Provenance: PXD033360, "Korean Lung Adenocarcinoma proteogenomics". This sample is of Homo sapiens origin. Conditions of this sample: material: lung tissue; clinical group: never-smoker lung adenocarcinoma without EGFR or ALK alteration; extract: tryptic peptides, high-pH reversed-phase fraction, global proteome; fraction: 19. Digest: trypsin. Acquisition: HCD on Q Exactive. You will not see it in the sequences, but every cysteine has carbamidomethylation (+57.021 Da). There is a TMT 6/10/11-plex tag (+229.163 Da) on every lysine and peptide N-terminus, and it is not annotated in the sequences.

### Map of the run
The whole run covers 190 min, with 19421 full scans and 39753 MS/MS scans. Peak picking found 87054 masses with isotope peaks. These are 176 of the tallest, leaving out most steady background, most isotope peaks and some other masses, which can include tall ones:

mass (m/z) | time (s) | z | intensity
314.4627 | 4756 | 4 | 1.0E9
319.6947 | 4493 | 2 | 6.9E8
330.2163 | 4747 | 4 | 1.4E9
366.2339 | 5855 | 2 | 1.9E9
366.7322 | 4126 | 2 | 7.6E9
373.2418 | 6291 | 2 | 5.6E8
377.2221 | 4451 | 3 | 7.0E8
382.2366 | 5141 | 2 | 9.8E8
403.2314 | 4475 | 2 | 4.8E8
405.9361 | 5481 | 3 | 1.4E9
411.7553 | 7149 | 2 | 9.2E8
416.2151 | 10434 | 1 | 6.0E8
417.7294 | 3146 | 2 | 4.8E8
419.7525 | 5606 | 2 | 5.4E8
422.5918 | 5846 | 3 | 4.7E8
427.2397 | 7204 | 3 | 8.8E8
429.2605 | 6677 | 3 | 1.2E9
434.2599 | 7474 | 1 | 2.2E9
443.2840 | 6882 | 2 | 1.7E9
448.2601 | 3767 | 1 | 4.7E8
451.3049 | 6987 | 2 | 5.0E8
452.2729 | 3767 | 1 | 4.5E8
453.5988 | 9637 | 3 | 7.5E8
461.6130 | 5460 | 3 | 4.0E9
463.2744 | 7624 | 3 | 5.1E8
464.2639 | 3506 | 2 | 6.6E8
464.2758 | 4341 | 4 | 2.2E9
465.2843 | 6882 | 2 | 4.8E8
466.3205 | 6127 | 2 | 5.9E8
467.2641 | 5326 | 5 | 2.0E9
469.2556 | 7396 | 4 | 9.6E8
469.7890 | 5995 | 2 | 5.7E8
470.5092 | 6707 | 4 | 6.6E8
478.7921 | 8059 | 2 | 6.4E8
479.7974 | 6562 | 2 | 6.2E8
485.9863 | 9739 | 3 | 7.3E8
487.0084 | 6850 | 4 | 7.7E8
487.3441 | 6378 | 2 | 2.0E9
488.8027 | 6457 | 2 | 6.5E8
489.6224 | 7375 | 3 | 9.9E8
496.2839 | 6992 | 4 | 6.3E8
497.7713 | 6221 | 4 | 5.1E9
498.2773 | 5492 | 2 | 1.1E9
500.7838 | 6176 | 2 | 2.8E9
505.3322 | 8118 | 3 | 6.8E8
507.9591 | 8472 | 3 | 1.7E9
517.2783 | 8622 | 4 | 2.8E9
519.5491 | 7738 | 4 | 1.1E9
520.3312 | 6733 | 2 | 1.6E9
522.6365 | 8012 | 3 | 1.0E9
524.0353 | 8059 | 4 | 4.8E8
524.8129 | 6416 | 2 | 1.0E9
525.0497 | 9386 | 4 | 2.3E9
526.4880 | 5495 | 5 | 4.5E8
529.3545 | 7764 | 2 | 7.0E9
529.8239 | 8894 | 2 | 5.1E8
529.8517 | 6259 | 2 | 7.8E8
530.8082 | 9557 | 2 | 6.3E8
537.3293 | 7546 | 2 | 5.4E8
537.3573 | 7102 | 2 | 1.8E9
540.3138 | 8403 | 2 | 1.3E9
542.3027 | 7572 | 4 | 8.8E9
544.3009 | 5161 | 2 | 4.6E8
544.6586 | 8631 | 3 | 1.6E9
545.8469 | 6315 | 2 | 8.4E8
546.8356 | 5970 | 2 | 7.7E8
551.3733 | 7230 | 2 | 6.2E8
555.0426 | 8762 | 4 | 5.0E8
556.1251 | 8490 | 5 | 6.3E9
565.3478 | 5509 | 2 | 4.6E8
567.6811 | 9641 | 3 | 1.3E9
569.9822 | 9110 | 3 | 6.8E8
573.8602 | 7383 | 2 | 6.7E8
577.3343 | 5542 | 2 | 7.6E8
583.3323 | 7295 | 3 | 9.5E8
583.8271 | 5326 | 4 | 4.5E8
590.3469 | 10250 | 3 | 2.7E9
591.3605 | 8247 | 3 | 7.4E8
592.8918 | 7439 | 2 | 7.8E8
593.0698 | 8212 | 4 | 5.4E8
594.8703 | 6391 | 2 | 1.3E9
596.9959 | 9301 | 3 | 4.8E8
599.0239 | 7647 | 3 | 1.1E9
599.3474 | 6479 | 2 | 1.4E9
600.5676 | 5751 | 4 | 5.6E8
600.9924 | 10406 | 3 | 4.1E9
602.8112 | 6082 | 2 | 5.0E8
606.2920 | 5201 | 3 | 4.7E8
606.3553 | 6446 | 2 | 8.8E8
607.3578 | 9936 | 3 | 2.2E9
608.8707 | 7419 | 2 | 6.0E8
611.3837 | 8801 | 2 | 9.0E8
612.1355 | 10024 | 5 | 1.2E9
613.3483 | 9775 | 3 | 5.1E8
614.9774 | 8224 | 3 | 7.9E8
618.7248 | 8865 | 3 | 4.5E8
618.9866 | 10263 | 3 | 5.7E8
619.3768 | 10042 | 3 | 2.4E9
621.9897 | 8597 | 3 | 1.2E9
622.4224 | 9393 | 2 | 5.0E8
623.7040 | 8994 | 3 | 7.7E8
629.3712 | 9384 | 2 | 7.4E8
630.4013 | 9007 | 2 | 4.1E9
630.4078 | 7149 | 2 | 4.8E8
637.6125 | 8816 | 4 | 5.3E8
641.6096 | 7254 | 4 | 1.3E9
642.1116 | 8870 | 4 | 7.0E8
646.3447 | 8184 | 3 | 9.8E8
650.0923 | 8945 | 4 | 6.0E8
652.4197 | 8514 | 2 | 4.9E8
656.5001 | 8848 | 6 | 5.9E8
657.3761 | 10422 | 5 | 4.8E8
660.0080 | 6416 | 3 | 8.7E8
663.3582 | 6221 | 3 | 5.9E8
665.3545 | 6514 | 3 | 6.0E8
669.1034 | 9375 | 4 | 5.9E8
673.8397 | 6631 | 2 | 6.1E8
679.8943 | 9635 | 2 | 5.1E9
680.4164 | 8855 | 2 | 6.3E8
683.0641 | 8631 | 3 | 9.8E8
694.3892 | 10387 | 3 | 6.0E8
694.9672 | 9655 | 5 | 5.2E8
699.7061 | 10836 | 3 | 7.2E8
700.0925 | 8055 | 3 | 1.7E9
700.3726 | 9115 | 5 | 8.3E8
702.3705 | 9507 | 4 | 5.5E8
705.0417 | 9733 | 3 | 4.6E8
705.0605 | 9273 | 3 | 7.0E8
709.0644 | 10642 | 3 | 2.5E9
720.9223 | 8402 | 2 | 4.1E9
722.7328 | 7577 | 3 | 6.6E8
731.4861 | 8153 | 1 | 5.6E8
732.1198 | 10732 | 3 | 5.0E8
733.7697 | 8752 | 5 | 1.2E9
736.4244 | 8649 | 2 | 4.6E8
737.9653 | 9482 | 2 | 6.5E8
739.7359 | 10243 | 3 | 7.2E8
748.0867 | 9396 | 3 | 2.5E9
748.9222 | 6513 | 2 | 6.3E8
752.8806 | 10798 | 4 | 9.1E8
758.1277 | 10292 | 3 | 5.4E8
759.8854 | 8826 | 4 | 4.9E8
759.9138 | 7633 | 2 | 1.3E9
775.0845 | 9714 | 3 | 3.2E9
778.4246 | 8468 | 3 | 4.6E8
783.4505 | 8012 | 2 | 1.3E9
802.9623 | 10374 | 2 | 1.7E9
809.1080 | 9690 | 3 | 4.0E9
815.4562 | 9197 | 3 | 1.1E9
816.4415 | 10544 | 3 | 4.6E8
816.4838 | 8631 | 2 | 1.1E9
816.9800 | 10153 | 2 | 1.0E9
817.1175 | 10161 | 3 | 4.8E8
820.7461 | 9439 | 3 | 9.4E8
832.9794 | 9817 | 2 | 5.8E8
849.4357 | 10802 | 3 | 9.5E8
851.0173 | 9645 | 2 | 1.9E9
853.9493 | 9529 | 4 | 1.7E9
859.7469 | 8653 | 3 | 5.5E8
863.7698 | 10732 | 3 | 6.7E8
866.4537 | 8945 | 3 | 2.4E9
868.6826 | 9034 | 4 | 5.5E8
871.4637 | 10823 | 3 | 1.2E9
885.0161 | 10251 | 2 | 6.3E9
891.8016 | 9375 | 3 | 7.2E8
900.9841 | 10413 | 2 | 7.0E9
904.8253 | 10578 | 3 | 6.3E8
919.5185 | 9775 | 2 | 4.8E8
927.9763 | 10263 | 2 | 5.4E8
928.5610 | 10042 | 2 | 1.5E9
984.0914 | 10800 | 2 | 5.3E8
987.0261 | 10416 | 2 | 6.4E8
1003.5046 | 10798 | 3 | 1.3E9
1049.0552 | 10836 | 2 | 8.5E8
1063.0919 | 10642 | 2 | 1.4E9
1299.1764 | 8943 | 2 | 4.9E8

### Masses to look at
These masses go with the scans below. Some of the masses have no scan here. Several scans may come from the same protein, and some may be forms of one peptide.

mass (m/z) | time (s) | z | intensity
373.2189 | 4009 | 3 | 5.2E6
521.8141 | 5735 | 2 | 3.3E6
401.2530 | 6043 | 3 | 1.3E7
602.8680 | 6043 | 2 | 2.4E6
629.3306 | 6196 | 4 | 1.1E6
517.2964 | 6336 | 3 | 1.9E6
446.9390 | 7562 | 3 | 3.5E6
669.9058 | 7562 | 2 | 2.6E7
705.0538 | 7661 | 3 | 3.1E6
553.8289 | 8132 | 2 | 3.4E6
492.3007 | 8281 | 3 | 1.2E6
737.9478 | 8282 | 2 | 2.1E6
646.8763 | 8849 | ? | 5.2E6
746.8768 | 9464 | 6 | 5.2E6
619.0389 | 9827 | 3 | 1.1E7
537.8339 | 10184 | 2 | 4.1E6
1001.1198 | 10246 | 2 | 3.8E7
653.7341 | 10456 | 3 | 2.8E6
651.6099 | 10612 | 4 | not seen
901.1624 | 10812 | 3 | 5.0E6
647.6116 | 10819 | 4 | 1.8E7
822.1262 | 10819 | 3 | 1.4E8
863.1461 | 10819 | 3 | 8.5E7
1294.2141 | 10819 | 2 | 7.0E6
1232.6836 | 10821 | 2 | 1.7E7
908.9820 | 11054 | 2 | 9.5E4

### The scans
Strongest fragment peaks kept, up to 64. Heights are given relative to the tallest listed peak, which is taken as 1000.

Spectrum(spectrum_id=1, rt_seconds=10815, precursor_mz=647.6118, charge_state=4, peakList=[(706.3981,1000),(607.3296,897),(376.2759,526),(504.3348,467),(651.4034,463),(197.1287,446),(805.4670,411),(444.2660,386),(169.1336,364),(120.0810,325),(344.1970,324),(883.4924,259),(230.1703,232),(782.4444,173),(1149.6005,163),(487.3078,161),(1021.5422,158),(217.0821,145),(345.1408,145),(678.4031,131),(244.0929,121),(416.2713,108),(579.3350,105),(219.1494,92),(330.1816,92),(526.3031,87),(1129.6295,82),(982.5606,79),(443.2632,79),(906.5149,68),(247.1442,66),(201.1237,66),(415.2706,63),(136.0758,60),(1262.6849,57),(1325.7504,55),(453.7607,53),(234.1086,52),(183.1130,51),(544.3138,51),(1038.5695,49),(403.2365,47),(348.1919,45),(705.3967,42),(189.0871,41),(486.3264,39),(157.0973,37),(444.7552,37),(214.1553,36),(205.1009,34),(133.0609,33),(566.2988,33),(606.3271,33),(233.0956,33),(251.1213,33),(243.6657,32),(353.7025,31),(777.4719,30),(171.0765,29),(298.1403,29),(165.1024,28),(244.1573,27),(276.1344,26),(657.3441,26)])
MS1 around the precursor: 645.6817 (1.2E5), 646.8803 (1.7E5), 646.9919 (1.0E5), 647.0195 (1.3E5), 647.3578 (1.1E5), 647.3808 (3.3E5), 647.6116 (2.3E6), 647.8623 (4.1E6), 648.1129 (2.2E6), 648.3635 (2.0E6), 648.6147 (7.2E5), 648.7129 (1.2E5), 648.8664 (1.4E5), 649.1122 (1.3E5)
ID: DVYVVTDQIPVFVTMFQK (confidence 0.99)
Protein: Transmembrane glycoprotein NMB (GPNMB, Q14956)
Ions assigned:
706.3981 b4
607.3296 b3
376.2759 y1
504.3348 y2
651.4034 y3
197.1287 internal PV
805.4670 b5
444.2660 b2
169.1336 internal PV-CO
120.0810 immonium F
344.1970 internal PVF
883.4924 y5
230.1703 whole tag
782.4444 y4
1149.6005 b8
487.3078 y2-NH3
1021.5422 b7
217.0821 internal TD
345.1408 internal TDQ
678.4031 a4
244.0929 internal DQ
416.2713 a2
579.3350 a3
219.1494 internal VF-CO
330.1816 internal FVT-H2O
1129.6295 y7
982.5606 y6
443.2632 internal PVFV
906.5149 b6
247.1442 internal VF
201.1237 internal VT
136.0758 immonium Y
1262.6849 b9
1325.7504 y9
183.1130 internal VT-H2O
544.3138 internal PVFVT
348.1919 internal FVT
189.0871 internal TD-CO
486.3264 y2-H2O
205.1009 internal TM-CO
233.0956 internal TM
777.4719 a5
244.1573 y2-NH3++
276.1344 internal FQ

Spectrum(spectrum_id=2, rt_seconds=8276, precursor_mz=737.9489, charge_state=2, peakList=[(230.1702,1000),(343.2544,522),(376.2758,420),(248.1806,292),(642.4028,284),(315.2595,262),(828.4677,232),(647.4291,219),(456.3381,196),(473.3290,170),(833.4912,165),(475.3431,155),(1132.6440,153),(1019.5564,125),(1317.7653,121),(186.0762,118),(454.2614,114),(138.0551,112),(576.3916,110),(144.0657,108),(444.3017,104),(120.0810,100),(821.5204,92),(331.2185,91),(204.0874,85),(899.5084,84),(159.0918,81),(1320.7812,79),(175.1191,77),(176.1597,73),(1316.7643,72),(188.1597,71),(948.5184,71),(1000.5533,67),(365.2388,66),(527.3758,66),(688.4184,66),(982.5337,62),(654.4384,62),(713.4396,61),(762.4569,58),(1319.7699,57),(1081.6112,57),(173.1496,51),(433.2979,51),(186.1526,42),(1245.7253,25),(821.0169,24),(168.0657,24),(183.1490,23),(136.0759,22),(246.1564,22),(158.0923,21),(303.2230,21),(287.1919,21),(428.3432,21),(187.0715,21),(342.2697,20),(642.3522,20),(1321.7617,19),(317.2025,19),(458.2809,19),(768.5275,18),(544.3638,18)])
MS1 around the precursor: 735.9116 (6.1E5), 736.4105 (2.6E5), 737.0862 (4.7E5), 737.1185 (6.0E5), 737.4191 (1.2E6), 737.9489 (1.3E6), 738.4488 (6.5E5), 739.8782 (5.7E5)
ID: IIADADATVK (confidence 0.99)
Protein: Laminin subunit alpha-2 (LAMA2, P24043)
Ions assigned:
230.1702 whole tag
343.2544 b1
376.2758 y1
642.4028 b4
315.2595 a1
828.4677 b6
647.4291 y4
456.3381 b2
833.4912 y6
475.3431 y2
1132.6440 y9
1019.5564 y8
576.3916 y3
899.5084 b7
948.5184 y7
1000.5533 b8
527.3758 b3
982.5337 b8-H2O
713.4396 b5
762.4569 y5
1081.6112 b9-H2O
428.3432 a2
187.0715 internal AD

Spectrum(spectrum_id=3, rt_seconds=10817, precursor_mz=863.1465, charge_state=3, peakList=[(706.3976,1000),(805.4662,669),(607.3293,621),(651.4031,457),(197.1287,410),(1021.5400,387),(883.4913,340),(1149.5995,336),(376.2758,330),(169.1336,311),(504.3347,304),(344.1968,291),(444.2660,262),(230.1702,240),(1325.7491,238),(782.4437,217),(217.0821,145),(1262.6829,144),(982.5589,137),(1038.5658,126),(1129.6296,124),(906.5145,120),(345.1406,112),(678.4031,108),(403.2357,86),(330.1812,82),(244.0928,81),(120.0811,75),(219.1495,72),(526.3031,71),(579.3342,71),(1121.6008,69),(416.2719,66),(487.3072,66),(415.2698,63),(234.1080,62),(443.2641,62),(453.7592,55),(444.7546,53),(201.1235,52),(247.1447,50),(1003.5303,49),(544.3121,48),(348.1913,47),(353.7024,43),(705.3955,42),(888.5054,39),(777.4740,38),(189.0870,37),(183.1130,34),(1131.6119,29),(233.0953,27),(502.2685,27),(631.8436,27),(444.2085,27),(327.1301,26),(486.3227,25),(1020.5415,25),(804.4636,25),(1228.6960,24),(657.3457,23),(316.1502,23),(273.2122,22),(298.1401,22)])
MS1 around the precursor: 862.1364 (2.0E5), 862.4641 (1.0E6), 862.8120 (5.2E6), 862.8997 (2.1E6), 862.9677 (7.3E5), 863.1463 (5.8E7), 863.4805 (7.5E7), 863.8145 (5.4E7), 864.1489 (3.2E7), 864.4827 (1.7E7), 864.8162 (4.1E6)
The same neutral mass as scan 1, at another charge and at about the same time. Recurring here: that scan's y1, y2, y3, y4, y5, y6, y7 and y9.
ID: DVYVVTDQIPVFVTMFQK (confidence 0.99)
Protein: Transmembrane glycoprotein NMB (GPNMB, Q14956)
Ions assigned:
706.3976 b4
805.4662 b5
607.3293 b3
651.4031 y3
197.1287 internal PV
1021.5400 b7
883.4913 y5
1149.5995 b8
376.2758 y1
169.1336 internal PV-CO
504.3347 y2
344.1968 internal PVF
444.2660 b2
230.1702 whole tag
1325.7491 y9
782.4437 y4
217.0821 internal TD
1262.6829 b9
982.5589 y6
1129.6296 y7
906.5145 b6
345.1406 internal TDQ
678.4031 a4
330.1812 internal FVT-H2O
244.0928 internal DQ
120.0811 immonium F
219.1495 internal VF-CO
579.3342 a3
1121.6008 a8
416.2719 a2
487.3072 y2-NH3
443.2641 internal PVFV
201.1235 internal VT
247.1447 internal VF
1003.5303 b7-H2O
544.3121 internal PVFVT
348.1913 internal FVT
888.5054 b6-H2O
777.4740 a5
189.0870 internal TD-CO
183.1130 internal VT-H2O
233.0953 internal TM
444.2085 internal VTDQ
327.1301 internal TDQ-H2O
486.3227 y2-H2O
1228.6960 y8
316.1502 internal VTD
298.1401 internal VTD-H2O

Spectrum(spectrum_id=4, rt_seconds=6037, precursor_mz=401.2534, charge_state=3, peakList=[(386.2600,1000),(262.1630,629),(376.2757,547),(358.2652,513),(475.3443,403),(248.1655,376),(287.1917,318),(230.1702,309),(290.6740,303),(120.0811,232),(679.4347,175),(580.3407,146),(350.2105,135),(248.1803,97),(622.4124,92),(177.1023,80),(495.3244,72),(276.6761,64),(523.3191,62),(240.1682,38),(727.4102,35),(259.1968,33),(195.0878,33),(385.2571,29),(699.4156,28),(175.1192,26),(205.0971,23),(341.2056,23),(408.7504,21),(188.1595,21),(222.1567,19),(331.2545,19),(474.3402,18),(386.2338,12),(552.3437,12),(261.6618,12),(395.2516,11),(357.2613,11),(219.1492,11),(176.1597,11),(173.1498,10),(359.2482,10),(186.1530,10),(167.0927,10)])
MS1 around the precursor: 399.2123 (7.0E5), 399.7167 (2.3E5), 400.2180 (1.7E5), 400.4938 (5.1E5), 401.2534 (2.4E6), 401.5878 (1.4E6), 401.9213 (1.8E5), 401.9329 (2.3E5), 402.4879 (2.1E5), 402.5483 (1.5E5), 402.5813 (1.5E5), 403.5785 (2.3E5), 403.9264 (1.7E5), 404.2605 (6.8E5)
ID: GVHGFVK (confidence 0.99)
Protein: Carboxypeptidase D (CPD, O75976)
Ions assigned:
386.2600 b2
262.1630 b3++
376.2757 y1
358.2652 a2
475.3443 y2
287.1917 b1
230.1702 whole tag
290.6740 b4++
120.0811 immonium F
679.4347 y4
580.3407 b4
622.4124 y3
177.1023 internal GF-CO
495.3244 a3
523.3191 b3
727.4102 b5
259.1968 a1
195.0878 internal HG
699.4156 a5
205.0971 internal GF
408.7504 y5++
552.3437 a4
395.2516 precursor-H2O+++
359.2482 y1-NH3
167.0927 internal HG-CO

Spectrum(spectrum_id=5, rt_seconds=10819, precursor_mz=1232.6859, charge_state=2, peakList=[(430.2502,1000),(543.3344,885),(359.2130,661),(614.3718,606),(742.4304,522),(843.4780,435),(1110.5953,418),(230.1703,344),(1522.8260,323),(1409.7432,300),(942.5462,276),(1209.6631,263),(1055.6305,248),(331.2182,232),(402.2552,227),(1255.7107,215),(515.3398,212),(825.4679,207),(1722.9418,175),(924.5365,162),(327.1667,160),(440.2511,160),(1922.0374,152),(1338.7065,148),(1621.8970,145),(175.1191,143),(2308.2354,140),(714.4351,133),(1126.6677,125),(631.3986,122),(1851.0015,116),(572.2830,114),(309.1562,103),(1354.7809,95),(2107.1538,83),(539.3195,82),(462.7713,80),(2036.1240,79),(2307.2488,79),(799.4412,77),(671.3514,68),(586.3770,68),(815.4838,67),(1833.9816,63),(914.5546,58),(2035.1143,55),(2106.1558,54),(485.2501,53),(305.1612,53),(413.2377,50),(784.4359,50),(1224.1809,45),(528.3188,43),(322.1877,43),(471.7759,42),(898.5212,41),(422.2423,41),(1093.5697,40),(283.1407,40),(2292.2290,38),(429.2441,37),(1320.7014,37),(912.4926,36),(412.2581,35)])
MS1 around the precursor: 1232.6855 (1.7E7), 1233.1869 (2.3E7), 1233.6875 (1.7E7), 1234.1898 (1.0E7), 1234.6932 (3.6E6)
ID: EALAQTVLAEVPTQLVSYFR (confidence 0.99)
Protein: Copine-1 (CPNE1, Q99829)
Ions assigned:
430.2502 b2
543.3344 b3
359.2130 b1
614.3718 b4
742.4304 b5
843.4780 b6
1110.5953 y9
230.1703 whole tag
1522.8260 y13
1409.7432 y12
942.5462 b7
1209.6631 y10
1055.6305 b8
331.2182 a1
402.2552 a2
1255.7107 b10
515.3398 a3
825.4679 b6-H2O
1722.9418 y15
924.5365 b7-H2O
327.1667 internal PTQ
440.2511 internal PTQL
1922.0374 y17
1338.7065 y11
1621.8970 y14
175.1191 y1
714.4351 a5
1126.6677 b9
1851.0015 y16
572.2830 y4
309.1562 internal PTQ-H2O
1354.7809 b11
2107.1538 y19 isotope
539.3195 internal PTQLV
2036.1240 y18 isotope
671.3514 y5
586.3770 a4
815.4838 a6
1833.9816 y16-NH3
914.5546 a7
2035.1143 y18
2106.1558 y19
485.2501 y3
305.1612 y2-NH3
413.2377 internal VLAE
784.4359 y6
1224.1809 precursor-NH3++
322.1877 y2
1093.5697 y9-NH3
1320.7014 y11-H2O
912.4926 y7

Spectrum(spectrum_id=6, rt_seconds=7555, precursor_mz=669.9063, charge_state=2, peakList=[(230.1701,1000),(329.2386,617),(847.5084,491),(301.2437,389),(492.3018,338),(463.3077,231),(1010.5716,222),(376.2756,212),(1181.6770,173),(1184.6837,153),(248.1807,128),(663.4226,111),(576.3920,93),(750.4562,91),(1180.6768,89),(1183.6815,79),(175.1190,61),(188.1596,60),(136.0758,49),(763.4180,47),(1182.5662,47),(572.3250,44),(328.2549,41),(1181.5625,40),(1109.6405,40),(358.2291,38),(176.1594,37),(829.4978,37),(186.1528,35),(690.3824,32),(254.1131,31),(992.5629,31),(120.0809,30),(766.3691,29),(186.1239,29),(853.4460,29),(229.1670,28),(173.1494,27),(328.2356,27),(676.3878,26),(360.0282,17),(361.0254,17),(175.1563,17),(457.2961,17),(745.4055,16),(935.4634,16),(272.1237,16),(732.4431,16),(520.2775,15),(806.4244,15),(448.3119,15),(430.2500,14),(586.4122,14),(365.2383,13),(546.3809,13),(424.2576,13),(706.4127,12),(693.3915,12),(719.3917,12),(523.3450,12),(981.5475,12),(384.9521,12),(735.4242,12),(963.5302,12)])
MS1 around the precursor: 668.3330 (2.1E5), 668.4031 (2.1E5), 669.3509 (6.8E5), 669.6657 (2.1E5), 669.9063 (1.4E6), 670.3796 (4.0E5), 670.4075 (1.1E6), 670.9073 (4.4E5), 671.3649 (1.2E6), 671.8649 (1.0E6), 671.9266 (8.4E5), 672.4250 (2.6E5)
ID: VYPSSLSK (confidence 0.99)
Protein: Cullin-associated NEDD8-dissociated protein 1 (CAND1, Q86VP6)
Ions assigned:
230.1701 whole tag
329.2386 b1
847.5084 y6
301.2437 a1
492.3018 b2
463.3077 y2
1010.5716 y7
376.2756 y1
663.4226 y4
576.3920 y3
750.4562 y5
136.0758 immonium Y
763.4180 b5
829.4978 y6-H2O
254.1131 internal PSS-H2O
992.5629 y7-H2O
676.3878 b4
745.4055 b5-H2O
272.1237 internal PSS
732.4431 y5-H2O
424.2576 y6++
735.4242 a5
963.5302 b7

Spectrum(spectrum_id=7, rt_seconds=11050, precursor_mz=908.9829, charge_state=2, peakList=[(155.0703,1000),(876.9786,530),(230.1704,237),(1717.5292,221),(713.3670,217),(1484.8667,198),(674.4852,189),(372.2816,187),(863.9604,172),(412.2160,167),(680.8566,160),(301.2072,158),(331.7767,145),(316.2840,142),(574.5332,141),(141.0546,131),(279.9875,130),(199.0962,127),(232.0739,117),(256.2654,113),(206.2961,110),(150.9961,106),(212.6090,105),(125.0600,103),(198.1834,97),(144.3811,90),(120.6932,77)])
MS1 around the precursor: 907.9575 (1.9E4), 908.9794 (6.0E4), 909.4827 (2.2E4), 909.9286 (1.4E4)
ID: unidentified

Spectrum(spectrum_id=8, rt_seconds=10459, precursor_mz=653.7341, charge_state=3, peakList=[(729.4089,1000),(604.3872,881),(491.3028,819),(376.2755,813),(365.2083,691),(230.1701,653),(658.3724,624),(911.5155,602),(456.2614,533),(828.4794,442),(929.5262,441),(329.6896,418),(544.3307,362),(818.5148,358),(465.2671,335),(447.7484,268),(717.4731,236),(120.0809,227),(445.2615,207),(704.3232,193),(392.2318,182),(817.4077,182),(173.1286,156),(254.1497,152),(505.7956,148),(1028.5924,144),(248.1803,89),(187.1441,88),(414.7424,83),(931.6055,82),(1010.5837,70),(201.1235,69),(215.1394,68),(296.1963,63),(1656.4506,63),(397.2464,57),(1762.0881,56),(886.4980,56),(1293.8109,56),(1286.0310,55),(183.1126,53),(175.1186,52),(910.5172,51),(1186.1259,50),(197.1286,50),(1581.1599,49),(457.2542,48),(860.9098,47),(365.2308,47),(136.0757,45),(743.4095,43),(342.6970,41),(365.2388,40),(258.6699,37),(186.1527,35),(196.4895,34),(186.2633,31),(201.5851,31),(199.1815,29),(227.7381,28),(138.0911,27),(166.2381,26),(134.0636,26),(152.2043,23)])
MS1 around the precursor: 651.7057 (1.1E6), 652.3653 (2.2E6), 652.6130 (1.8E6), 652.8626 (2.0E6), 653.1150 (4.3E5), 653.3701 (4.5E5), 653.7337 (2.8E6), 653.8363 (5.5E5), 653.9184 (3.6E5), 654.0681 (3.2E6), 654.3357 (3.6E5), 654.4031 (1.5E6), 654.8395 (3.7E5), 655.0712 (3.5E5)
ID: SQVNAVTVLTLLDK (confidence 0.99)
Protein: Caveolae-associated protein 2 (CAVIN2, O95810)
Ions assigned:
729.4089 b5
604.3872 y3
491.3028 y2
376.2755 y1
230.1701 whole tag
658.3724 b4
911.5155 b7-H2O
828.4794 b6
929.5262 b7
544.3307 b3
818.5148 y5
717.4731 y4
445.2615 b2
173.1286 internal VT-CO
1028.5924 b8
187.1441 internal LT-CO
931.6055 y6
1010.5837 b8-H2O
201.1235 internal VT
215.1394 internal LT
183.1126 internal VT-H2O
197.1286 internal LT-H2O

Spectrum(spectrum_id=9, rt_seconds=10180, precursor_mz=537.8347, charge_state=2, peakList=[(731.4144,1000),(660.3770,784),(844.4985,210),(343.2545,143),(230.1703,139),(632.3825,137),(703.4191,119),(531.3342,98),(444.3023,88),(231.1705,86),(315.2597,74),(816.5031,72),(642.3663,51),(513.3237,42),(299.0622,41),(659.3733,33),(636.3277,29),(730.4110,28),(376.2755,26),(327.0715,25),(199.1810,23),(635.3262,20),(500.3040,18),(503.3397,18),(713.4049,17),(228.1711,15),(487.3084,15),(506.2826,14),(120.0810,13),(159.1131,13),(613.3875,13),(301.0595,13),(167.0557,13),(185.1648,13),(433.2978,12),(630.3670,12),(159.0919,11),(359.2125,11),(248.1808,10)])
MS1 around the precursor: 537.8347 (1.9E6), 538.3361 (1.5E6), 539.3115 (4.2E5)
ID: ITSEALLV (confidence 0.99)
Protein: Cullin-associated NEDD8-dissociated protein 1 (CAND1, Q86VP6)
Ions assigned:
731.4144 b5
660.3770 b4
844.4985 b6
343.2545 b1
230.1703 whole tag
632.3825 a4
703.4191 a5
531.3342 b3
444.3023 b2
231.1705 y2
315.2597 a1
816.5031 a6
642.3663 b4-H2O
513.3237 b3-H2O
503.3397 a3
713.4049 b5-H2O

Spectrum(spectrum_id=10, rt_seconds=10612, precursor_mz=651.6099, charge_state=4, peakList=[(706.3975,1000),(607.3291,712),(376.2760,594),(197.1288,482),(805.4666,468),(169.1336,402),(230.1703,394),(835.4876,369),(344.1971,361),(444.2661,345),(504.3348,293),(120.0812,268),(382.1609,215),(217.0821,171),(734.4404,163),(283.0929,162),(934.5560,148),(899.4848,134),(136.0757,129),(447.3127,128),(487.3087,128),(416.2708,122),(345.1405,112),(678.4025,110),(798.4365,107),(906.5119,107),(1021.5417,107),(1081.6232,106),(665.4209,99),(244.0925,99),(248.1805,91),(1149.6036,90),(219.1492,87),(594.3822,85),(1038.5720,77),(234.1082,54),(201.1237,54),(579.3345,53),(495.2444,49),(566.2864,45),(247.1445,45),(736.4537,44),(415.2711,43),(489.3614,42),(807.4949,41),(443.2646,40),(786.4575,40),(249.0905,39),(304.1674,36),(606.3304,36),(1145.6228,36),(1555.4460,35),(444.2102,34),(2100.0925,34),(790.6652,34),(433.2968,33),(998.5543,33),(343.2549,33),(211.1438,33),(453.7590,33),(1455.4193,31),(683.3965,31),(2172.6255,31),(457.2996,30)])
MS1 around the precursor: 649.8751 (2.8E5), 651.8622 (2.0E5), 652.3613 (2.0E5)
Relative to scan 1, this peptide measures about 15.99 Da heavier. Shared peaks include that scan's b3, b4, b5, b6, b7, b8, y1 and y2. Moved by the same mass: that scan's y4 to 798.4365, y5 to 899.4848, y6 to 998.5543, y7 to 1145.6228.
ID: DVYVVTDQIPVFVTM[+15.9949]FQK (confidence 0.99)
Protein: Transmembrane glycoprotein NMB (GPNMB, Q14956)
Ions assigned:
706.3975 b4
607.3291 b3
376.2760 y1
197.1288 internal PV
805.4666 b5
169.1336 internal PV-CO
230.1703 whole tag
835.4876 y5-CH4SO
344.1971 internal PVF
444.2661 b2
504.3348 y2
120.0812 immonium F
217.0821 internal TD
734.4404 y4-CH4SO
934.5560 y6-CH4SO
899.4848 y5
136.0757 immonium Y
487.3087 y2-NH3
416.2708 a2
345.1405 internal TDQ
678.4025 a4
798.4365 y4
906.5119 b6
1021.5417 b7
1081.6232 y7-CH4SO
244.0925 internal DQ
1149.6036 b8
219.1492 internal VF-CO
201.1237 internal VT
579.3345 a3
247.1445 internal VF
443.2646 internal PVFV
249.0905 internal TM[+15.9949]
1145.6228 y7
444.2102 internal VTDQ
2100.0925 b16
998.5543 y6
211.1438 internal IP

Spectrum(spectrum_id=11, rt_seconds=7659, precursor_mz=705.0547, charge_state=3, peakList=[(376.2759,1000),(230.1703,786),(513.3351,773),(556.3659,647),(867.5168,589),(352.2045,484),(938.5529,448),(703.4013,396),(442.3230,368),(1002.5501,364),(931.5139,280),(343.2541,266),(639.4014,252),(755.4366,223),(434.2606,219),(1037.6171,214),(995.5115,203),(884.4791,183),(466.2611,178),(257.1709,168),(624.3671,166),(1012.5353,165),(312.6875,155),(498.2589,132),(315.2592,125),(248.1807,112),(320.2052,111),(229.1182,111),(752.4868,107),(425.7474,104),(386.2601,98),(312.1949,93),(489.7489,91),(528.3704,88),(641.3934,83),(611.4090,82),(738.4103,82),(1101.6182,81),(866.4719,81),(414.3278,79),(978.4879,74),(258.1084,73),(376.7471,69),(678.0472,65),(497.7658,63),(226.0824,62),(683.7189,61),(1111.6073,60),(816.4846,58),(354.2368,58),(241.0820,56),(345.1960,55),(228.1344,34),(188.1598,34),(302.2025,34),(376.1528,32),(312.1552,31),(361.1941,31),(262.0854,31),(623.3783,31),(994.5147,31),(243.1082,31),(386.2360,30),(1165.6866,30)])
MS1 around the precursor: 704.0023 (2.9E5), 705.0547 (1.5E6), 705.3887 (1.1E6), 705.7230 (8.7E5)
ID: LVNM[+15.9949]LDAVQENQHK (confidence 0.99)
Protein: Caveolae-associated protein 2 (CAVIN2, O95810)
Ions assigned:
376.2759 y1
230.1703 whole tag
513.3351 y2
556.3659 b3
867.5168 b6-CH4SO
938.5529 b7-CH4SO
703.4013 b4
442.3230 b2
1002.5501 b7
931.5139 b6
343.2541 b1
639.4014 b4-CH4SO
755.4366 y4
1037.6171 b8-CH4SO
995.5115 y6-NH3
884.4791 y5
257.1709 y2++
624.3671 y3-NH3
1012.5353 y6
312.6875 y3-NH3++
498.2589 y6-NH3++
315.2592 a1
229.1182 internal LD
752.4868 b5-CH4SO
528.3704 a3
641.3934 y3
738.4103 y4-NH3
1101.6182 b8
866.4719 y5-H2O
414.3278 a2
258.1084 internal QE
497.7658 y6-H2O++
683.7189 precursor-CH4SO+++
1111.6073 y7
816.4846 b5
228.1344 internal VQ
376.1528 internal M[+15.9949]LD
262.0854 internal NM[+15.9949]
623.3783 y3-H2O
243.1082 internal NQ

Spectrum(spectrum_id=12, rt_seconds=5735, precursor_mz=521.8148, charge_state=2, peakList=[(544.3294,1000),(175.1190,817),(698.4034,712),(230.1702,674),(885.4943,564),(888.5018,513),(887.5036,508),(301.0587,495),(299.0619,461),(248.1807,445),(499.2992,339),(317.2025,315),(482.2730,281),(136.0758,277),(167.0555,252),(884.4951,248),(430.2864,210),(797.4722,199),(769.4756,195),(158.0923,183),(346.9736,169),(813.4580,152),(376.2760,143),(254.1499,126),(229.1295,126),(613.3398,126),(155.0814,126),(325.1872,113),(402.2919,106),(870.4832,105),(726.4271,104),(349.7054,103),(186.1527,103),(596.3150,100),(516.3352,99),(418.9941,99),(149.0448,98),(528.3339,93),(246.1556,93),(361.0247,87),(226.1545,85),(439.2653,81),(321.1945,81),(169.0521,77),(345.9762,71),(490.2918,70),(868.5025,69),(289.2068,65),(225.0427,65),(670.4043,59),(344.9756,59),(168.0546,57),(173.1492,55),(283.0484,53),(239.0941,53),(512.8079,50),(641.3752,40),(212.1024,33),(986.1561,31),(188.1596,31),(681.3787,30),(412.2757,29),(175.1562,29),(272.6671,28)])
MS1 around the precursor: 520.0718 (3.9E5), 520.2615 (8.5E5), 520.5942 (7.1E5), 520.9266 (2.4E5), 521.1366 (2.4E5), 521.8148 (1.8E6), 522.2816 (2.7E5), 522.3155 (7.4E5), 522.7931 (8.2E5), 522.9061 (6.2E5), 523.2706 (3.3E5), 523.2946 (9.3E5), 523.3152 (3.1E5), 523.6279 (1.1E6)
ID: SLNPGVAR (confidence 0.99)
Protein: C-X-C motif chemokine 17 (CXCL17, Q6UXB2)
Ions assigned:
544.3294 b3
175.1190 y1
698.4034 b5
230.1702 whole tag
499.2992 y5
317.2025 b1
482.2730 y5-NH3
430.2864 b2
797.4722 b6
769.4756 a6
158.0923 y1-NH3
254.1499 internal PGV
229.1295 y2-NH3
613.3398 y6
155.0814 internal PG
325.1872 internal LNP
402.2919 a2
726.4271 y7
596.3150 y6-NH3
516.3352 a3
246.1556 y2
868.5025 b7
289.2068 a1
670.4043 a5
512.8079 precursor-H2O++
212.1024 internal NP
681.3787 b5-NH3
412.2757 b2-H2O

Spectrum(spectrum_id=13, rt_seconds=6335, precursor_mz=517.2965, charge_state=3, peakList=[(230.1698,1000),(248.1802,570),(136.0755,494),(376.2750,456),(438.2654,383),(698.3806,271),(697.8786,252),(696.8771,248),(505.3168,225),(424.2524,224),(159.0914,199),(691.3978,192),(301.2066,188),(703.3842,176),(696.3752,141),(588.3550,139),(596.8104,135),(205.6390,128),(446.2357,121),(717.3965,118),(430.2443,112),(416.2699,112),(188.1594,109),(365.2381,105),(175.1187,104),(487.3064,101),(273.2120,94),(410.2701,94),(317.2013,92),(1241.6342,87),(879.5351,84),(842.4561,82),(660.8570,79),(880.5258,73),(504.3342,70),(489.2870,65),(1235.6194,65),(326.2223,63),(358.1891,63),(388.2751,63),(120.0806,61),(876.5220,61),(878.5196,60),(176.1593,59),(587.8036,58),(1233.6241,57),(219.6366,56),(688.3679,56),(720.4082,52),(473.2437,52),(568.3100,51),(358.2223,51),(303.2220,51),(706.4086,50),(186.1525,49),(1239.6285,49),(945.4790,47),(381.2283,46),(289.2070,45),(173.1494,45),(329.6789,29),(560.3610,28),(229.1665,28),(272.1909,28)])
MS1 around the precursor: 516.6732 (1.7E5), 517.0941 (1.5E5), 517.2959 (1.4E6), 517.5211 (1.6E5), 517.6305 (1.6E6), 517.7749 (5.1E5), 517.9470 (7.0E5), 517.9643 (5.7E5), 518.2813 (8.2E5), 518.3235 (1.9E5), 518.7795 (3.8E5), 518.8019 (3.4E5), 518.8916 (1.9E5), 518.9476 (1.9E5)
ID: SVTADRWEK (confidence 0.99)
Protein: Remodeling and spacing factor 1 (RSF1, Q96T23)
Ions assigned:
230.1698 whole tag
376.2750 y1
505.3168 y2
424.2524 y4++
159.0914 immonium W
691.3978 y3
703.3842 b5
588.3550 b4
430.2443 b6++
416.2699 b2
487.3064 y2-H2O
317.2013 b1
842.4561 b6-NH3
388.2751 a2
587.8036 b8++
289.2070 a1
560.3610 a4

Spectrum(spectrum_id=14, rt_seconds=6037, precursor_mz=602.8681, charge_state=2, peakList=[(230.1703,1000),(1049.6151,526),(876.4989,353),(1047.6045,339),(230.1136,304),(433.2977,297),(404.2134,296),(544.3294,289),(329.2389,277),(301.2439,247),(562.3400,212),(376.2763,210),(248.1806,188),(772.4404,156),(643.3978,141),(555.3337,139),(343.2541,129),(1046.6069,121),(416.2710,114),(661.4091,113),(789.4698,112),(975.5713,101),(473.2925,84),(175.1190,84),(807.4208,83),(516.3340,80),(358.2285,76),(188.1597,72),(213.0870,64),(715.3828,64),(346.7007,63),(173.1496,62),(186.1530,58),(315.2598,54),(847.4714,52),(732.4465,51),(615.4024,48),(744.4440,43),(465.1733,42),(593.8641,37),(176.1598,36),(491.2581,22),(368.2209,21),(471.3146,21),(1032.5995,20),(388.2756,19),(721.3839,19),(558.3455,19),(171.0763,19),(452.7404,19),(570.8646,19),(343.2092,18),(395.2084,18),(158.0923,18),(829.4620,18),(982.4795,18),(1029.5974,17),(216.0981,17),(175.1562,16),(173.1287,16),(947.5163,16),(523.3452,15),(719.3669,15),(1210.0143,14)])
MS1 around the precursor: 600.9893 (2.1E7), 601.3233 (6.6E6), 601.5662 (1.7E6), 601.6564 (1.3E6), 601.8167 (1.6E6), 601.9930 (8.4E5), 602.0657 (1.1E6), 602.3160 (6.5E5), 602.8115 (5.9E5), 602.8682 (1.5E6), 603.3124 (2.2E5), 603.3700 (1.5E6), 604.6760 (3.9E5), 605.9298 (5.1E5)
ID: VSGAVEGK (confidence 0.99)
Protein: Caveolae-associated protein 2 (CAVIN2, O95810)
Ions assigned:
230.1703 whole tag
876.4989 y7
433.2977 y2
544.3294 b4
329.2389 b1
301.2439 a1
562.3400 y3
376.2763 y1
772.4404 b6
643.3978 b5
416.2710 b2
661.4091 y4
789.4698 y6
473.2925 b3
516.3340 a4
732.4465 y5
615.4024 a5
744.4440 a6
593.8641 precursor-H2O++
388.2756 a2
829.4620 b7
216.0981 internal SGA

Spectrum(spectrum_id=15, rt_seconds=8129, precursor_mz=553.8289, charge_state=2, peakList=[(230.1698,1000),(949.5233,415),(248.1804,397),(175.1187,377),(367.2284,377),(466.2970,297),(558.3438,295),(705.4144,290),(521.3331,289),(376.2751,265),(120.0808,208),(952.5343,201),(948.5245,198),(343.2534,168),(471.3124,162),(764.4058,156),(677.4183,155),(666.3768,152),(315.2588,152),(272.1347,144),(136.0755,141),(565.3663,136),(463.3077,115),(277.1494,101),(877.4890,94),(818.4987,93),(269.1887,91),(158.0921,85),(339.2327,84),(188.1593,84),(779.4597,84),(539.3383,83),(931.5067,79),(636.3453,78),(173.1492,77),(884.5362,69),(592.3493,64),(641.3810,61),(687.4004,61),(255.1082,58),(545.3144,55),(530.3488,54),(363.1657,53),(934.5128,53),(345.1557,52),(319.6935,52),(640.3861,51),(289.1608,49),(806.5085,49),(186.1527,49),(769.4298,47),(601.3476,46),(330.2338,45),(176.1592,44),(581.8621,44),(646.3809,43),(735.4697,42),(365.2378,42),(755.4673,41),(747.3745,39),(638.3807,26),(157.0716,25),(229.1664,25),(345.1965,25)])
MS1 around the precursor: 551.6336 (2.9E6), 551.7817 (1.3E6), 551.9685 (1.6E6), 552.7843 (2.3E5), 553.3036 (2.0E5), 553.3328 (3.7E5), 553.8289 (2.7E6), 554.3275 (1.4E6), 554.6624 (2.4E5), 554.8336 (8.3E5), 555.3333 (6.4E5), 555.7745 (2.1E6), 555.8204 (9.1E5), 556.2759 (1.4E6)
ID: IQSFINR (confidence 0.98)
Protein: Vacuolar fusion protein CCZ1 homolog (CCZ1, P86791)
Ions assigned:
230.1698 whole tag
175.1187 y1
558.3438 b3
705.4144 b4
120.0808 immonium F
343.2534 b1
471.3124 b2
764.4058 y6
677.4183 a4
315.2588 a1
272.1347 y2-NH3
818.4987 b5
158.0921 y1-NH3
636.3453 y5
687.4004 b4-H2O
545.3144 precursor-NH3++
530.3488 a3
363.1657 internal QSF
345.1557 internal QSF-H2O
289.1608 y2
747.3745 y6-NH3

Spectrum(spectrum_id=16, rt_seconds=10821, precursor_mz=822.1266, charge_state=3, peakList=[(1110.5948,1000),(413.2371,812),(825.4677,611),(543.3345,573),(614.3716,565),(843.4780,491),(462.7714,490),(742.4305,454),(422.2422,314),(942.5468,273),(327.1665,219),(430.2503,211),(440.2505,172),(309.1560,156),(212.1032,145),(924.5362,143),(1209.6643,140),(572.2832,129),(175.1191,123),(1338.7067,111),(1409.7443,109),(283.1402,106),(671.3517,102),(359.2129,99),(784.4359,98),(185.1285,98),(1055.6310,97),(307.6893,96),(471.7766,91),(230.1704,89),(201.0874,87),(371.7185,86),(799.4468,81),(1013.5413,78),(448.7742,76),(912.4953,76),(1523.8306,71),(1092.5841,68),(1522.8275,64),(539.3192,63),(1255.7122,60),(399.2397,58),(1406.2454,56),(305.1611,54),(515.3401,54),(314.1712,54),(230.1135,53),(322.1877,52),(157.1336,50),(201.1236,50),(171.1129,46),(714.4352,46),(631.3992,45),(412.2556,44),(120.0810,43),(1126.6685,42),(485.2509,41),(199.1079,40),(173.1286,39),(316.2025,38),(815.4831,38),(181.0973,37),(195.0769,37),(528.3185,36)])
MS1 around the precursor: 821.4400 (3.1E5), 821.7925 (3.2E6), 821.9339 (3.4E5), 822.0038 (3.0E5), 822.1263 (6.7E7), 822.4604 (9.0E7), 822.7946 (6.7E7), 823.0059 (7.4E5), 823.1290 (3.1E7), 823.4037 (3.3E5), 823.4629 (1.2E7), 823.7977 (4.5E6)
The same neutral mass as scan 5, in a different charge state and at about the same time. Shared peaks include scan 5's y5, y6, y7, y9, y10, y11, y12 and y13.
ID: EALAQTVLAEVPTQLVSYFR (confidence 0.99)
Protein: Copine-1 (CPNE1, Q99829)
Ions assigned:
1110.5948 y9
413.2371 internal VLAE
825.4677 b6-H2O
543.3345 b3
614.3716 b4
843.4780 b6
742.4305 b5
942.5468 b7
327.1665 internal PTQ
430.2503 b2
440.2505 internal PTQL
309.1560 internal PTQ-H2O
212.1032 internal QT-H2O
924.5362 b7-H2O
1209.6643 y10
572.2832 y4
175.1191 y1
1338.7067 y11
1409.7443 y12
671.3517 y5
359.2129 b1
784.4359 y6
185.1285 internal AL
1055.6310 b8
230.1704 whole tag
201.0874 internal AE
1013.5413 y8
912.4953 y7
1523.8306 y13 isotope
1092.5841 y9-H2O
1522.8275 y13
539.3192 internal PTQLV
1255.7122 b10
305.1611 y2-NH3
515.3401 a3
314.1712 internal LAE
230.1135 internal QT
322.1877 y2
157.1336 internal AL-CO
201.1236 internal TV
171.1129 internal PT-CO
714.4352 a5
120.0810 immonium F
1126.6685 b9
485.2509 y3
199.1079 internal PT
173.1286 internal TV-CO
815.4831 a6
181.0973 internal PT-H2O

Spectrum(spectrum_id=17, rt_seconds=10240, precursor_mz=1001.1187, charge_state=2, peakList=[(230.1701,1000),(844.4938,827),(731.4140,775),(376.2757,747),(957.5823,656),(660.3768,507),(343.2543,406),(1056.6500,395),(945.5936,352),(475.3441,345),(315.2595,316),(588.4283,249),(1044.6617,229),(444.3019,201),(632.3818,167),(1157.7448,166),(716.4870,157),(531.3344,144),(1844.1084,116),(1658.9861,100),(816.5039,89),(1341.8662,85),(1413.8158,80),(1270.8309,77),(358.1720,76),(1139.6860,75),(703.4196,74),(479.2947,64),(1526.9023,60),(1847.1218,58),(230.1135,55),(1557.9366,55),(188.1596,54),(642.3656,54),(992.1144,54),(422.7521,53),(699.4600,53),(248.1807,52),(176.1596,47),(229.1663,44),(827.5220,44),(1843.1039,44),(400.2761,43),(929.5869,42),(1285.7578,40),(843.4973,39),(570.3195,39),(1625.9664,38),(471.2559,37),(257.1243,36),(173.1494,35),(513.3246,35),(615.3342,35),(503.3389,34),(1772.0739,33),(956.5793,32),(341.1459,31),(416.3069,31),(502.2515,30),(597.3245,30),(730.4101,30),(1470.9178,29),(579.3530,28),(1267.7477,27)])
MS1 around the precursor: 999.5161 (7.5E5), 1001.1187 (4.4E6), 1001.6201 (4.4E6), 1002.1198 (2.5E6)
Compared with scan 9, the neutral mass is about 926.57 Da heavier. Recurring here: that scan's b1, b2, b3, b4, b5 and b6. Moved by the same mass: scan 9's y2 to 1157.7448 (y8 here).
ID: ITSEALLVTQQLVK (confidence 0.99)
Protein: Cullin-associated NEDD8-dissociated protein 1 (CAND1, Q86VP6)
Ions assigned:
230.1701 whole tag
844.4938 b6
731.4140 b5
376.2757 y1
957.5823 b7
660.3768 b4
343.2543 b1
1056.6500 b8
945.5936 y6
475.3441 y2
315.2595 a1
588.4283 y3
1044.6617 y7
444.3019 b2
632.3818 a4
1157.7448 y8
716.4870 y4
531.3344 b3
1658.9861 y13
816.5039 a6
1341.8662 y10
1413.8158 b11
1270.8309 y9
358.1720 internal TQQ
1139.6860 b9-H2O
703.4196 a5
1526.9023 b12
230.1135 internal TQ
1557.9366 y12
642.3656 b4-H2O
992.1144 precursor-H2O++
699.4600 y4-NH3
827.5220 y5-NH3
929.5869 a7
1285.7578 b10
1625.9664 b13
471.2559 internal TQQL
257.1243 internal QQ
513.3246 b3-H2O
503.3389 a3
416.3069 a2
1470.9178 y11
1267.7477 b10-H2O

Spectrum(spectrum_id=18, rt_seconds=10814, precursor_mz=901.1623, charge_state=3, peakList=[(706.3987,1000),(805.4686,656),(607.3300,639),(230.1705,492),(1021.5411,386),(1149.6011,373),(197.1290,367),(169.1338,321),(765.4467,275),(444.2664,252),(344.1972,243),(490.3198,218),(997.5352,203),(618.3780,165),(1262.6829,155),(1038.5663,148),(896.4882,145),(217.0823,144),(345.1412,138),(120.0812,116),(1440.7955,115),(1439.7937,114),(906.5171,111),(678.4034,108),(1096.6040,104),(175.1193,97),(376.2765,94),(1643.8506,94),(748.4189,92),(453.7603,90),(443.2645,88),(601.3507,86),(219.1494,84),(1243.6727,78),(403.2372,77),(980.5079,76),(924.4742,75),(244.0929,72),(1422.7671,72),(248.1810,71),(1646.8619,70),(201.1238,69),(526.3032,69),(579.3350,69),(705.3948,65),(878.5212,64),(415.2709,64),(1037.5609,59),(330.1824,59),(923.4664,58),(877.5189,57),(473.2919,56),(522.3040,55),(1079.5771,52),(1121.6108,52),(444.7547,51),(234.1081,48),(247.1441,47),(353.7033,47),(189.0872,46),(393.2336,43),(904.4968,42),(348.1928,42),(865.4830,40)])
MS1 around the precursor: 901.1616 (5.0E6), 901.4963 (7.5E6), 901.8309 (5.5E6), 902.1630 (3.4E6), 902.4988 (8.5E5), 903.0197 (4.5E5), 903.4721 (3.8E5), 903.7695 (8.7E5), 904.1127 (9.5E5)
Against scan 1, this peptide measures about 114.05 Da heavier. Recurring here: that scan's b2, b3, b4, b5, b6, b7, b8 and b9. Moved by the same mass: scan 1's y1 to 490.3198 (y2 here), y2 to 618.3780 (y3 here), y3 to 765.4467 (y4 here), y4 to 896.4882 (y5 here), y5 to 997.5352 (y6 here).
ID: DVYVVTDQIPVFVTMFQKN (confidence 0.99)
Protein: Transmembrane glycoprotein NMB (GPNMB, Q14956)
Ions assigned:
706.3987 b4
805.4686 b5
607.3300 b3
230.1705 whole tag
1021.5411 b7
1149.6011 b8
197.1290 internal PV
169.1338 internal PV-CO
765.4467 y4
444.2664 b2
344.1972 internal PVF
490.3198 y2
997.5352 y6
618.3780 y3
1262.6829 b9
896.4882 y5
217.0823 internal TD
345.1412 internal TDQ
120.0812 immonium F
1440.7955 b11-H2O
1439.7937 y10
906.5171 b6
678.4034 a4
1096.6040 y7
748.4189 y4-NH3
443.2645 internal PVFV
601.3507 y3-NH3
219.1494 internal VF-CO
1243.6727 y8
980.5079 y6-NH3
244.0929 internal DQ
1422.7671 y10-NH3
201.1238 internal VT
579.3350 a3
878.5212 a6
330.1824 internal FVT-H2O
473.2919 y2-NH3
1079.5771 y7-NH3
1121.6108 a8
247.1441 internal VF
189.0872 internal TD-CO
348.1928 internal FVT

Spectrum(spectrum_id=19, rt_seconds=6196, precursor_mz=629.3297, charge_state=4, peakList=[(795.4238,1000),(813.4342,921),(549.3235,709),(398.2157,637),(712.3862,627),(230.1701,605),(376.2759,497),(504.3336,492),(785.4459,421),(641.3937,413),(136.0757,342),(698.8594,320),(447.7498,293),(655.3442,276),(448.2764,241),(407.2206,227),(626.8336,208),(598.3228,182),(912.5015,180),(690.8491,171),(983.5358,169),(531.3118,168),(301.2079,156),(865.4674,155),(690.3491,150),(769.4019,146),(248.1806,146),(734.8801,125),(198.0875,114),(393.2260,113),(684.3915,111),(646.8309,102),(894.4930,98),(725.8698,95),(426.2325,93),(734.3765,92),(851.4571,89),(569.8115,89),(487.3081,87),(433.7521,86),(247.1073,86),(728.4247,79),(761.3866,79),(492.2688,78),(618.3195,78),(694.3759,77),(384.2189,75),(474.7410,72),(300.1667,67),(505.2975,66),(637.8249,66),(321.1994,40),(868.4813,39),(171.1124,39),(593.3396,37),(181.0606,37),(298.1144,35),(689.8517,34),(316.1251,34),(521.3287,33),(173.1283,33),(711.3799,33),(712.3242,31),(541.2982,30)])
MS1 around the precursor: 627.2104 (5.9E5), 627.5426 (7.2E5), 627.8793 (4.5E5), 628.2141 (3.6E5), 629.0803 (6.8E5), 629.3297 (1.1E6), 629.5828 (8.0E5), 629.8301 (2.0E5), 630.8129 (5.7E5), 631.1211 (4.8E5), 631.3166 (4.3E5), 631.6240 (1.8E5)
ID: AFTYTVAASGGGGVNM[+15.9949]GSHQK (confidence 0.90)
Protein: Gamma-adducin (ADD3, Q9UEY8)
Ions assigned:
795.4238 b5-H2O
813.4342 b5
549.3235 b3
712.3862 b4
230.1701 whole tag
376.2759 y1
504.3336 y2
785.4459 y5
641.3937 y3
136.0757 immonium Y
448.2764 b2
912.5015 b6
983.5358 b7
531.3118 b3-H2O
301.2079 b1
393.2260 y5++
684.3915 a4
894.4930 b6-H2O
487.3081 y2-NH3
728.4247 y4
694.3759 b4-H2O
384.2189 y5-H2O++
321.1994 y3++
868.4813 y6-CH4SO
171.1124 internal VA
521.3287 a3

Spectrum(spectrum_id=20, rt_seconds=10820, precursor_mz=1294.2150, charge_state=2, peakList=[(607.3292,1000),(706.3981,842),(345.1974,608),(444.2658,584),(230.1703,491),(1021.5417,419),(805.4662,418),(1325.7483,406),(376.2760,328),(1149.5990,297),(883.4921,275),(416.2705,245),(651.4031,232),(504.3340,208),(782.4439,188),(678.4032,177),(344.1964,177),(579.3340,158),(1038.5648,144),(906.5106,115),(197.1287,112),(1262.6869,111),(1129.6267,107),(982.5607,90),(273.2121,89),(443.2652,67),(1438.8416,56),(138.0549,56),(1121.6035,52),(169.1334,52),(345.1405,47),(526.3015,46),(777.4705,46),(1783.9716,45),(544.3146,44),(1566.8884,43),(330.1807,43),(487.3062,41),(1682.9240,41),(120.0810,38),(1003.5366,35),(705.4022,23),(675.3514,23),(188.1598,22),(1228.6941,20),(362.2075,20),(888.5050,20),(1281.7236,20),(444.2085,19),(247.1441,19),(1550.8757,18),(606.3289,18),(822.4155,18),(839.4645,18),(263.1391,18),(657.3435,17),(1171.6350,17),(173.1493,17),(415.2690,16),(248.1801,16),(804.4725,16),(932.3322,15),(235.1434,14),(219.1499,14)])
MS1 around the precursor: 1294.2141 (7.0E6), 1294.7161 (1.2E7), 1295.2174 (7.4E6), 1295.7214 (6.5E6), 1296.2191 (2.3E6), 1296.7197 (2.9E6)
Same neutral mass as scan 3, at another charge and at about the same time. Shared peaks include that scan's y2, y3, y4, y5, y6, y7, y8 and y9.
ID: DVYVVTDQIPVFVTMFQK (confidence 0.99)
Protein: Transmembrane glycoprotein NMB (GPNMB, Q14956)
Ions assigned:
607.3292 b3
706.3981 b4
345.1974 b1
444.2658 b2
230.1703 whole tag
1021.5417 b7
805.4662 b5
1325.7483 y9
376.2760 y1
1149.5990 b8
883.4921 y5
416.2705 a2
651.4031 y3
504.3340 y2
782.4439 y4
678.4032 a4
344.1964 internal PVF
579.3340 a3
906.5106 b6
197.1287 internal PV
1262.6869 b9
1129.6267 y7
982.5607 y6
443.2652 internal PVFV
1438.8416 y10
1121.6035 a8
169.1334 internal PV-CO
345.1405 internal TDQ
777.4705 a5
544.3146 internal PVFVT
1566.8884 y11
487.3062 y2-NH3
120.0810 immonium F
1003.5366 b7-H2O
675.3514 internal PVFVTM
1228.6941 y8
362.2075 internal VYV
888.5050 b6-H2O
444.2085 internal VTDQ
247.1441 internal VF
263.1391 internal VY
235.1434 internal VY-CO
219.1499 internal VF-CO

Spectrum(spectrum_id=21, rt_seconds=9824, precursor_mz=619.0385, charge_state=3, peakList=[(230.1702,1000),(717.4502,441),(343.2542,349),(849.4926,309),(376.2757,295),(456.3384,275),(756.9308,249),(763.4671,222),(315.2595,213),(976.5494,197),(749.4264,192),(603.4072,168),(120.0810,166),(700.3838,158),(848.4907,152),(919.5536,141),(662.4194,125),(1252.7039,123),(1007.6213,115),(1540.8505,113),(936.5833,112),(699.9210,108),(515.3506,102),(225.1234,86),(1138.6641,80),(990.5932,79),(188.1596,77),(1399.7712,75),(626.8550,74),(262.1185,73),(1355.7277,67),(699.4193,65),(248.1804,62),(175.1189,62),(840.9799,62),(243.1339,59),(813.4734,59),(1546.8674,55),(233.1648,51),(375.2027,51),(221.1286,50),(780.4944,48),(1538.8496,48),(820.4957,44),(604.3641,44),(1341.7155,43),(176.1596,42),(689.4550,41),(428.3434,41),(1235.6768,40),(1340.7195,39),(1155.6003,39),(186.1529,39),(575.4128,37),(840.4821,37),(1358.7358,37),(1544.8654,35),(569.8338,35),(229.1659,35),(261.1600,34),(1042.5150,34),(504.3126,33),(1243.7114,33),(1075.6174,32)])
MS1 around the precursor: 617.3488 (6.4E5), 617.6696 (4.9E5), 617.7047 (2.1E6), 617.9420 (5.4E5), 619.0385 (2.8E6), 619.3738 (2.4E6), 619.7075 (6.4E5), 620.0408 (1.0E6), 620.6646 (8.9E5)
ID: LLFNMAGVTFRK (confidence 0.99)
Protein: Deoxycytidylate deaminase (DCTD, P32321)
Ions assigned:
230.1702 whole tag
717.4502 b4
343.2542 b1
376.2757 y1
456.3384 b2
756.9308 y11++
763.4671 y4-NH3
315.2595 a1
976.5494 b7
603.4072 b3
120.0810 immonium F
700.3838 y10++
848.4907 b5
919.5536 y6-NH3
662.4194 y3-NH3
1252.7039 y9
1007.6213 y7
936.5833 y6
515.3506 y2-NH3
1138.6641 y8
990.5932 y7-NH3
1399.7712 y10
626.8550 y9++
262.1185 internal FN
233.1648 internal LF-CO
375.2027 internal LFN
780.4944 y4
820.4957 a5
689.4550 a4
428.3434 a2
1235.6768 y9-NH3
575.4128 a3
569.8338 y8++
261.1600 internal LF
504.3126 y7++
1075.6174 b8

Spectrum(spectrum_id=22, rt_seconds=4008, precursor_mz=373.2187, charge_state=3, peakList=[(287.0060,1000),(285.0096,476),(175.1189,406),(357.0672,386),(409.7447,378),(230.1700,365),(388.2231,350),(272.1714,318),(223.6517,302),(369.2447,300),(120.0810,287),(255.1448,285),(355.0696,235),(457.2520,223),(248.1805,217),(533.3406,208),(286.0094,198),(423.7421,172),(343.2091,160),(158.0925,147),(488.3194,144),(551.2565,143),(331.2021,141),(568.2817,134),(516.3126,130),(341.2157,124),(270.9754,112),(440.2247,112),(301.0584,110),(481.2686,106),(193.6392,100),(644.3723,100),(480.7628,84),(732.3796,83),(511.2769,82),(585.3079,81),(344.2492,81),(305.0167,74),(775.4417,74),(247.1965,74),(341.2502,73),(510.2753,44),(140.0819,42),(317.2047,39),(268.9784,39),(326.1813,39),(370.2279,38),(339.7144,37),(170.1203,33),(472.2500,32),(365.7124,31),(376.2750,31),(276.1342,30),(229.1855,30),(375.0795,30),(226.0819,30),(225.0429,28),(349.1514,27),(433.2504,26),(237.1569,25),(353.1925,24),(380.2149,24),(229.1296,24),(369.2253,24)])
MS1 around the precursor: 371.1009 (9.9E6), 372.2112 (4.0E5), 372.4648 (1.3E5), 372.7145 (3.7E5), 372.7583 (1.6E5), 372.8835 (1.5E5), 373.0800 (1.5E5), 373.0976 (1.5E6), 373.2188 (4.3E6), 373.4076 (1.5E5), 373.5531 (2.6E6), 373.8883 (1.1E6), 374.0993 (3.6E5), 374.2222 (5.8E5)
ID: RFQNAPR (confidence 0.99)
Protein: Copine-1 (CPNE1, Q99829)
Ions assigned:
175.1189 y1
230.1700 whole tag
388.2231 b4++
272.1714 y2
120.0810 immonium F
255.1448 y2-NH3
457.2520 y4
533.3406 b2
423.7421 b5++
343.2091 y3
158.0925 y1-NH3
331.2021 b3++
568.2817 y5-NH3
516.3126 b2-NH3
440.2247 y4-NH3
193.6392 b1++
644.3723 b3-NH3
732.3796 y6
585.3079 y5
775.4417 b4
326.1813 y3-NH3
229.1296 y4++

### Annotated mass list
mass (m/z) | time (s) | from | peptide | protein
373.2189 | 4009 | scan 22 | RFQNAPR | CPNE1
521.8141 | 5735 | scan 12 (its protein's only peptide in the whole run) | SLNPGVAR | CXCL17 (rests on one peptide)
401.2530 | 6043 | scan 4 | GVHGFVK | CPD
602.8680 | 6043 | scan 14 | VSGAVEGK | CAVIN2
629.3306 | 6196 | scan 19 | AFTYTVAASGGGGVNM[+15.9949]GSHQK | ADD3
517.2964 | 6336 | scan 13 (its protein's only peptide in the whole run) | SVTADRWEK | RSF1 (rests on one peptide)
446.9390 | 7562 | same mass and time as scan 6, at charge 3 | VYPSSLSK | CAND1
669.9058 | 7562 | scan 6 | VYPSSLSK | CAND1
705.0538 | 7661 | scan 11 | LVNM[+15.9949]LDAVQENQHK | CAVIN2
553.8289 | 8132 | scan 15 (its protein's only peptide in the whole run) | IQSFINR | CCZ1 (rests on one peptide)
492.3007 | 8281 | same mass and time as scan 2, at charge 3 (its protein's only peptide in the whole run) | IIADADATVK | LAMA2 (rests on one peptide)
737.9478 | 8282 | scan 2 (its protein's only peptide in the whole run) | IIADADATVK | LAMA2 (rests on one peptide)
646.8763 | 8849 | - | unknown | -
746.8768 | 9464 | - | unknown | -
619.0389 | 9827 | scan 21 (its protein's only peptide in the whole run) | LLFNMAGVTFRK | DCTD (rests on one peptide)
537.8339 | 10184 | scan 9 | ITSEALLV | CAND1
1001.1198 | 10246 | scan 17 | ITSEALLVTQQLVK | CAND1
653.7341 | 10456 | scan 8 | SQVNAVTVLTLLDK | CAVIN2
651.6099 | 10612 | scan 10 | DVYVVTDQIPVFVTM[+15.9949]FQK | GPNMB
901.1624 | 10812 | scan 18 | DVYVVTDQIPVFVTMFQKN | GPNMB
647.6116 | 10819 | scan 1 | DVYVVTDQIPVFVTMFQK | GPNMB
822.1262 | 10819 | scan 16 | EALAQTVLAEVPTQLVSYFR | CPNE1
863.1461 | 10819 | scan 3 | DVYVVTDQIPVFVTMFQK | GPNMB
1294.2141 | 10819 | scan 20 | DVYVVTDQIPVFVTMFQK | GPNMB
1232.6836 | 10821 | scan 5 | EALAQTVLAEVPTQLVSYFR | CPNE1
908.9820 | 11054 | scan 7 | unknown | -

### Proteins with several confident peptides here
- Scans 1, 3, 10, 18 and 20: 2 peptides of Transmembrane glycoprotein NMB (GPNMB, Q14956). These scans cover residues 228-246 of its 572 residues.
- Scans 5, 16 and 22: 2 peptides of Copine-1 (CPNE1, Q99829). These scans cover residues 488-514 of its 537 residues.
- Scans 6, 9 and 17: 3 peptides of Cullin-associated NEDD8-dissociated protein 1 (CAND1, Q86VP6). These scans cover residues 535-548 and 722-729 of its 1230 residues.
- Scans 8, 11 and 14: 3 peptides of Caveolae-associated protein 2 (CAVIN2, O95810). These scans cover residues 51-78 and 176-183 of its 425 residues.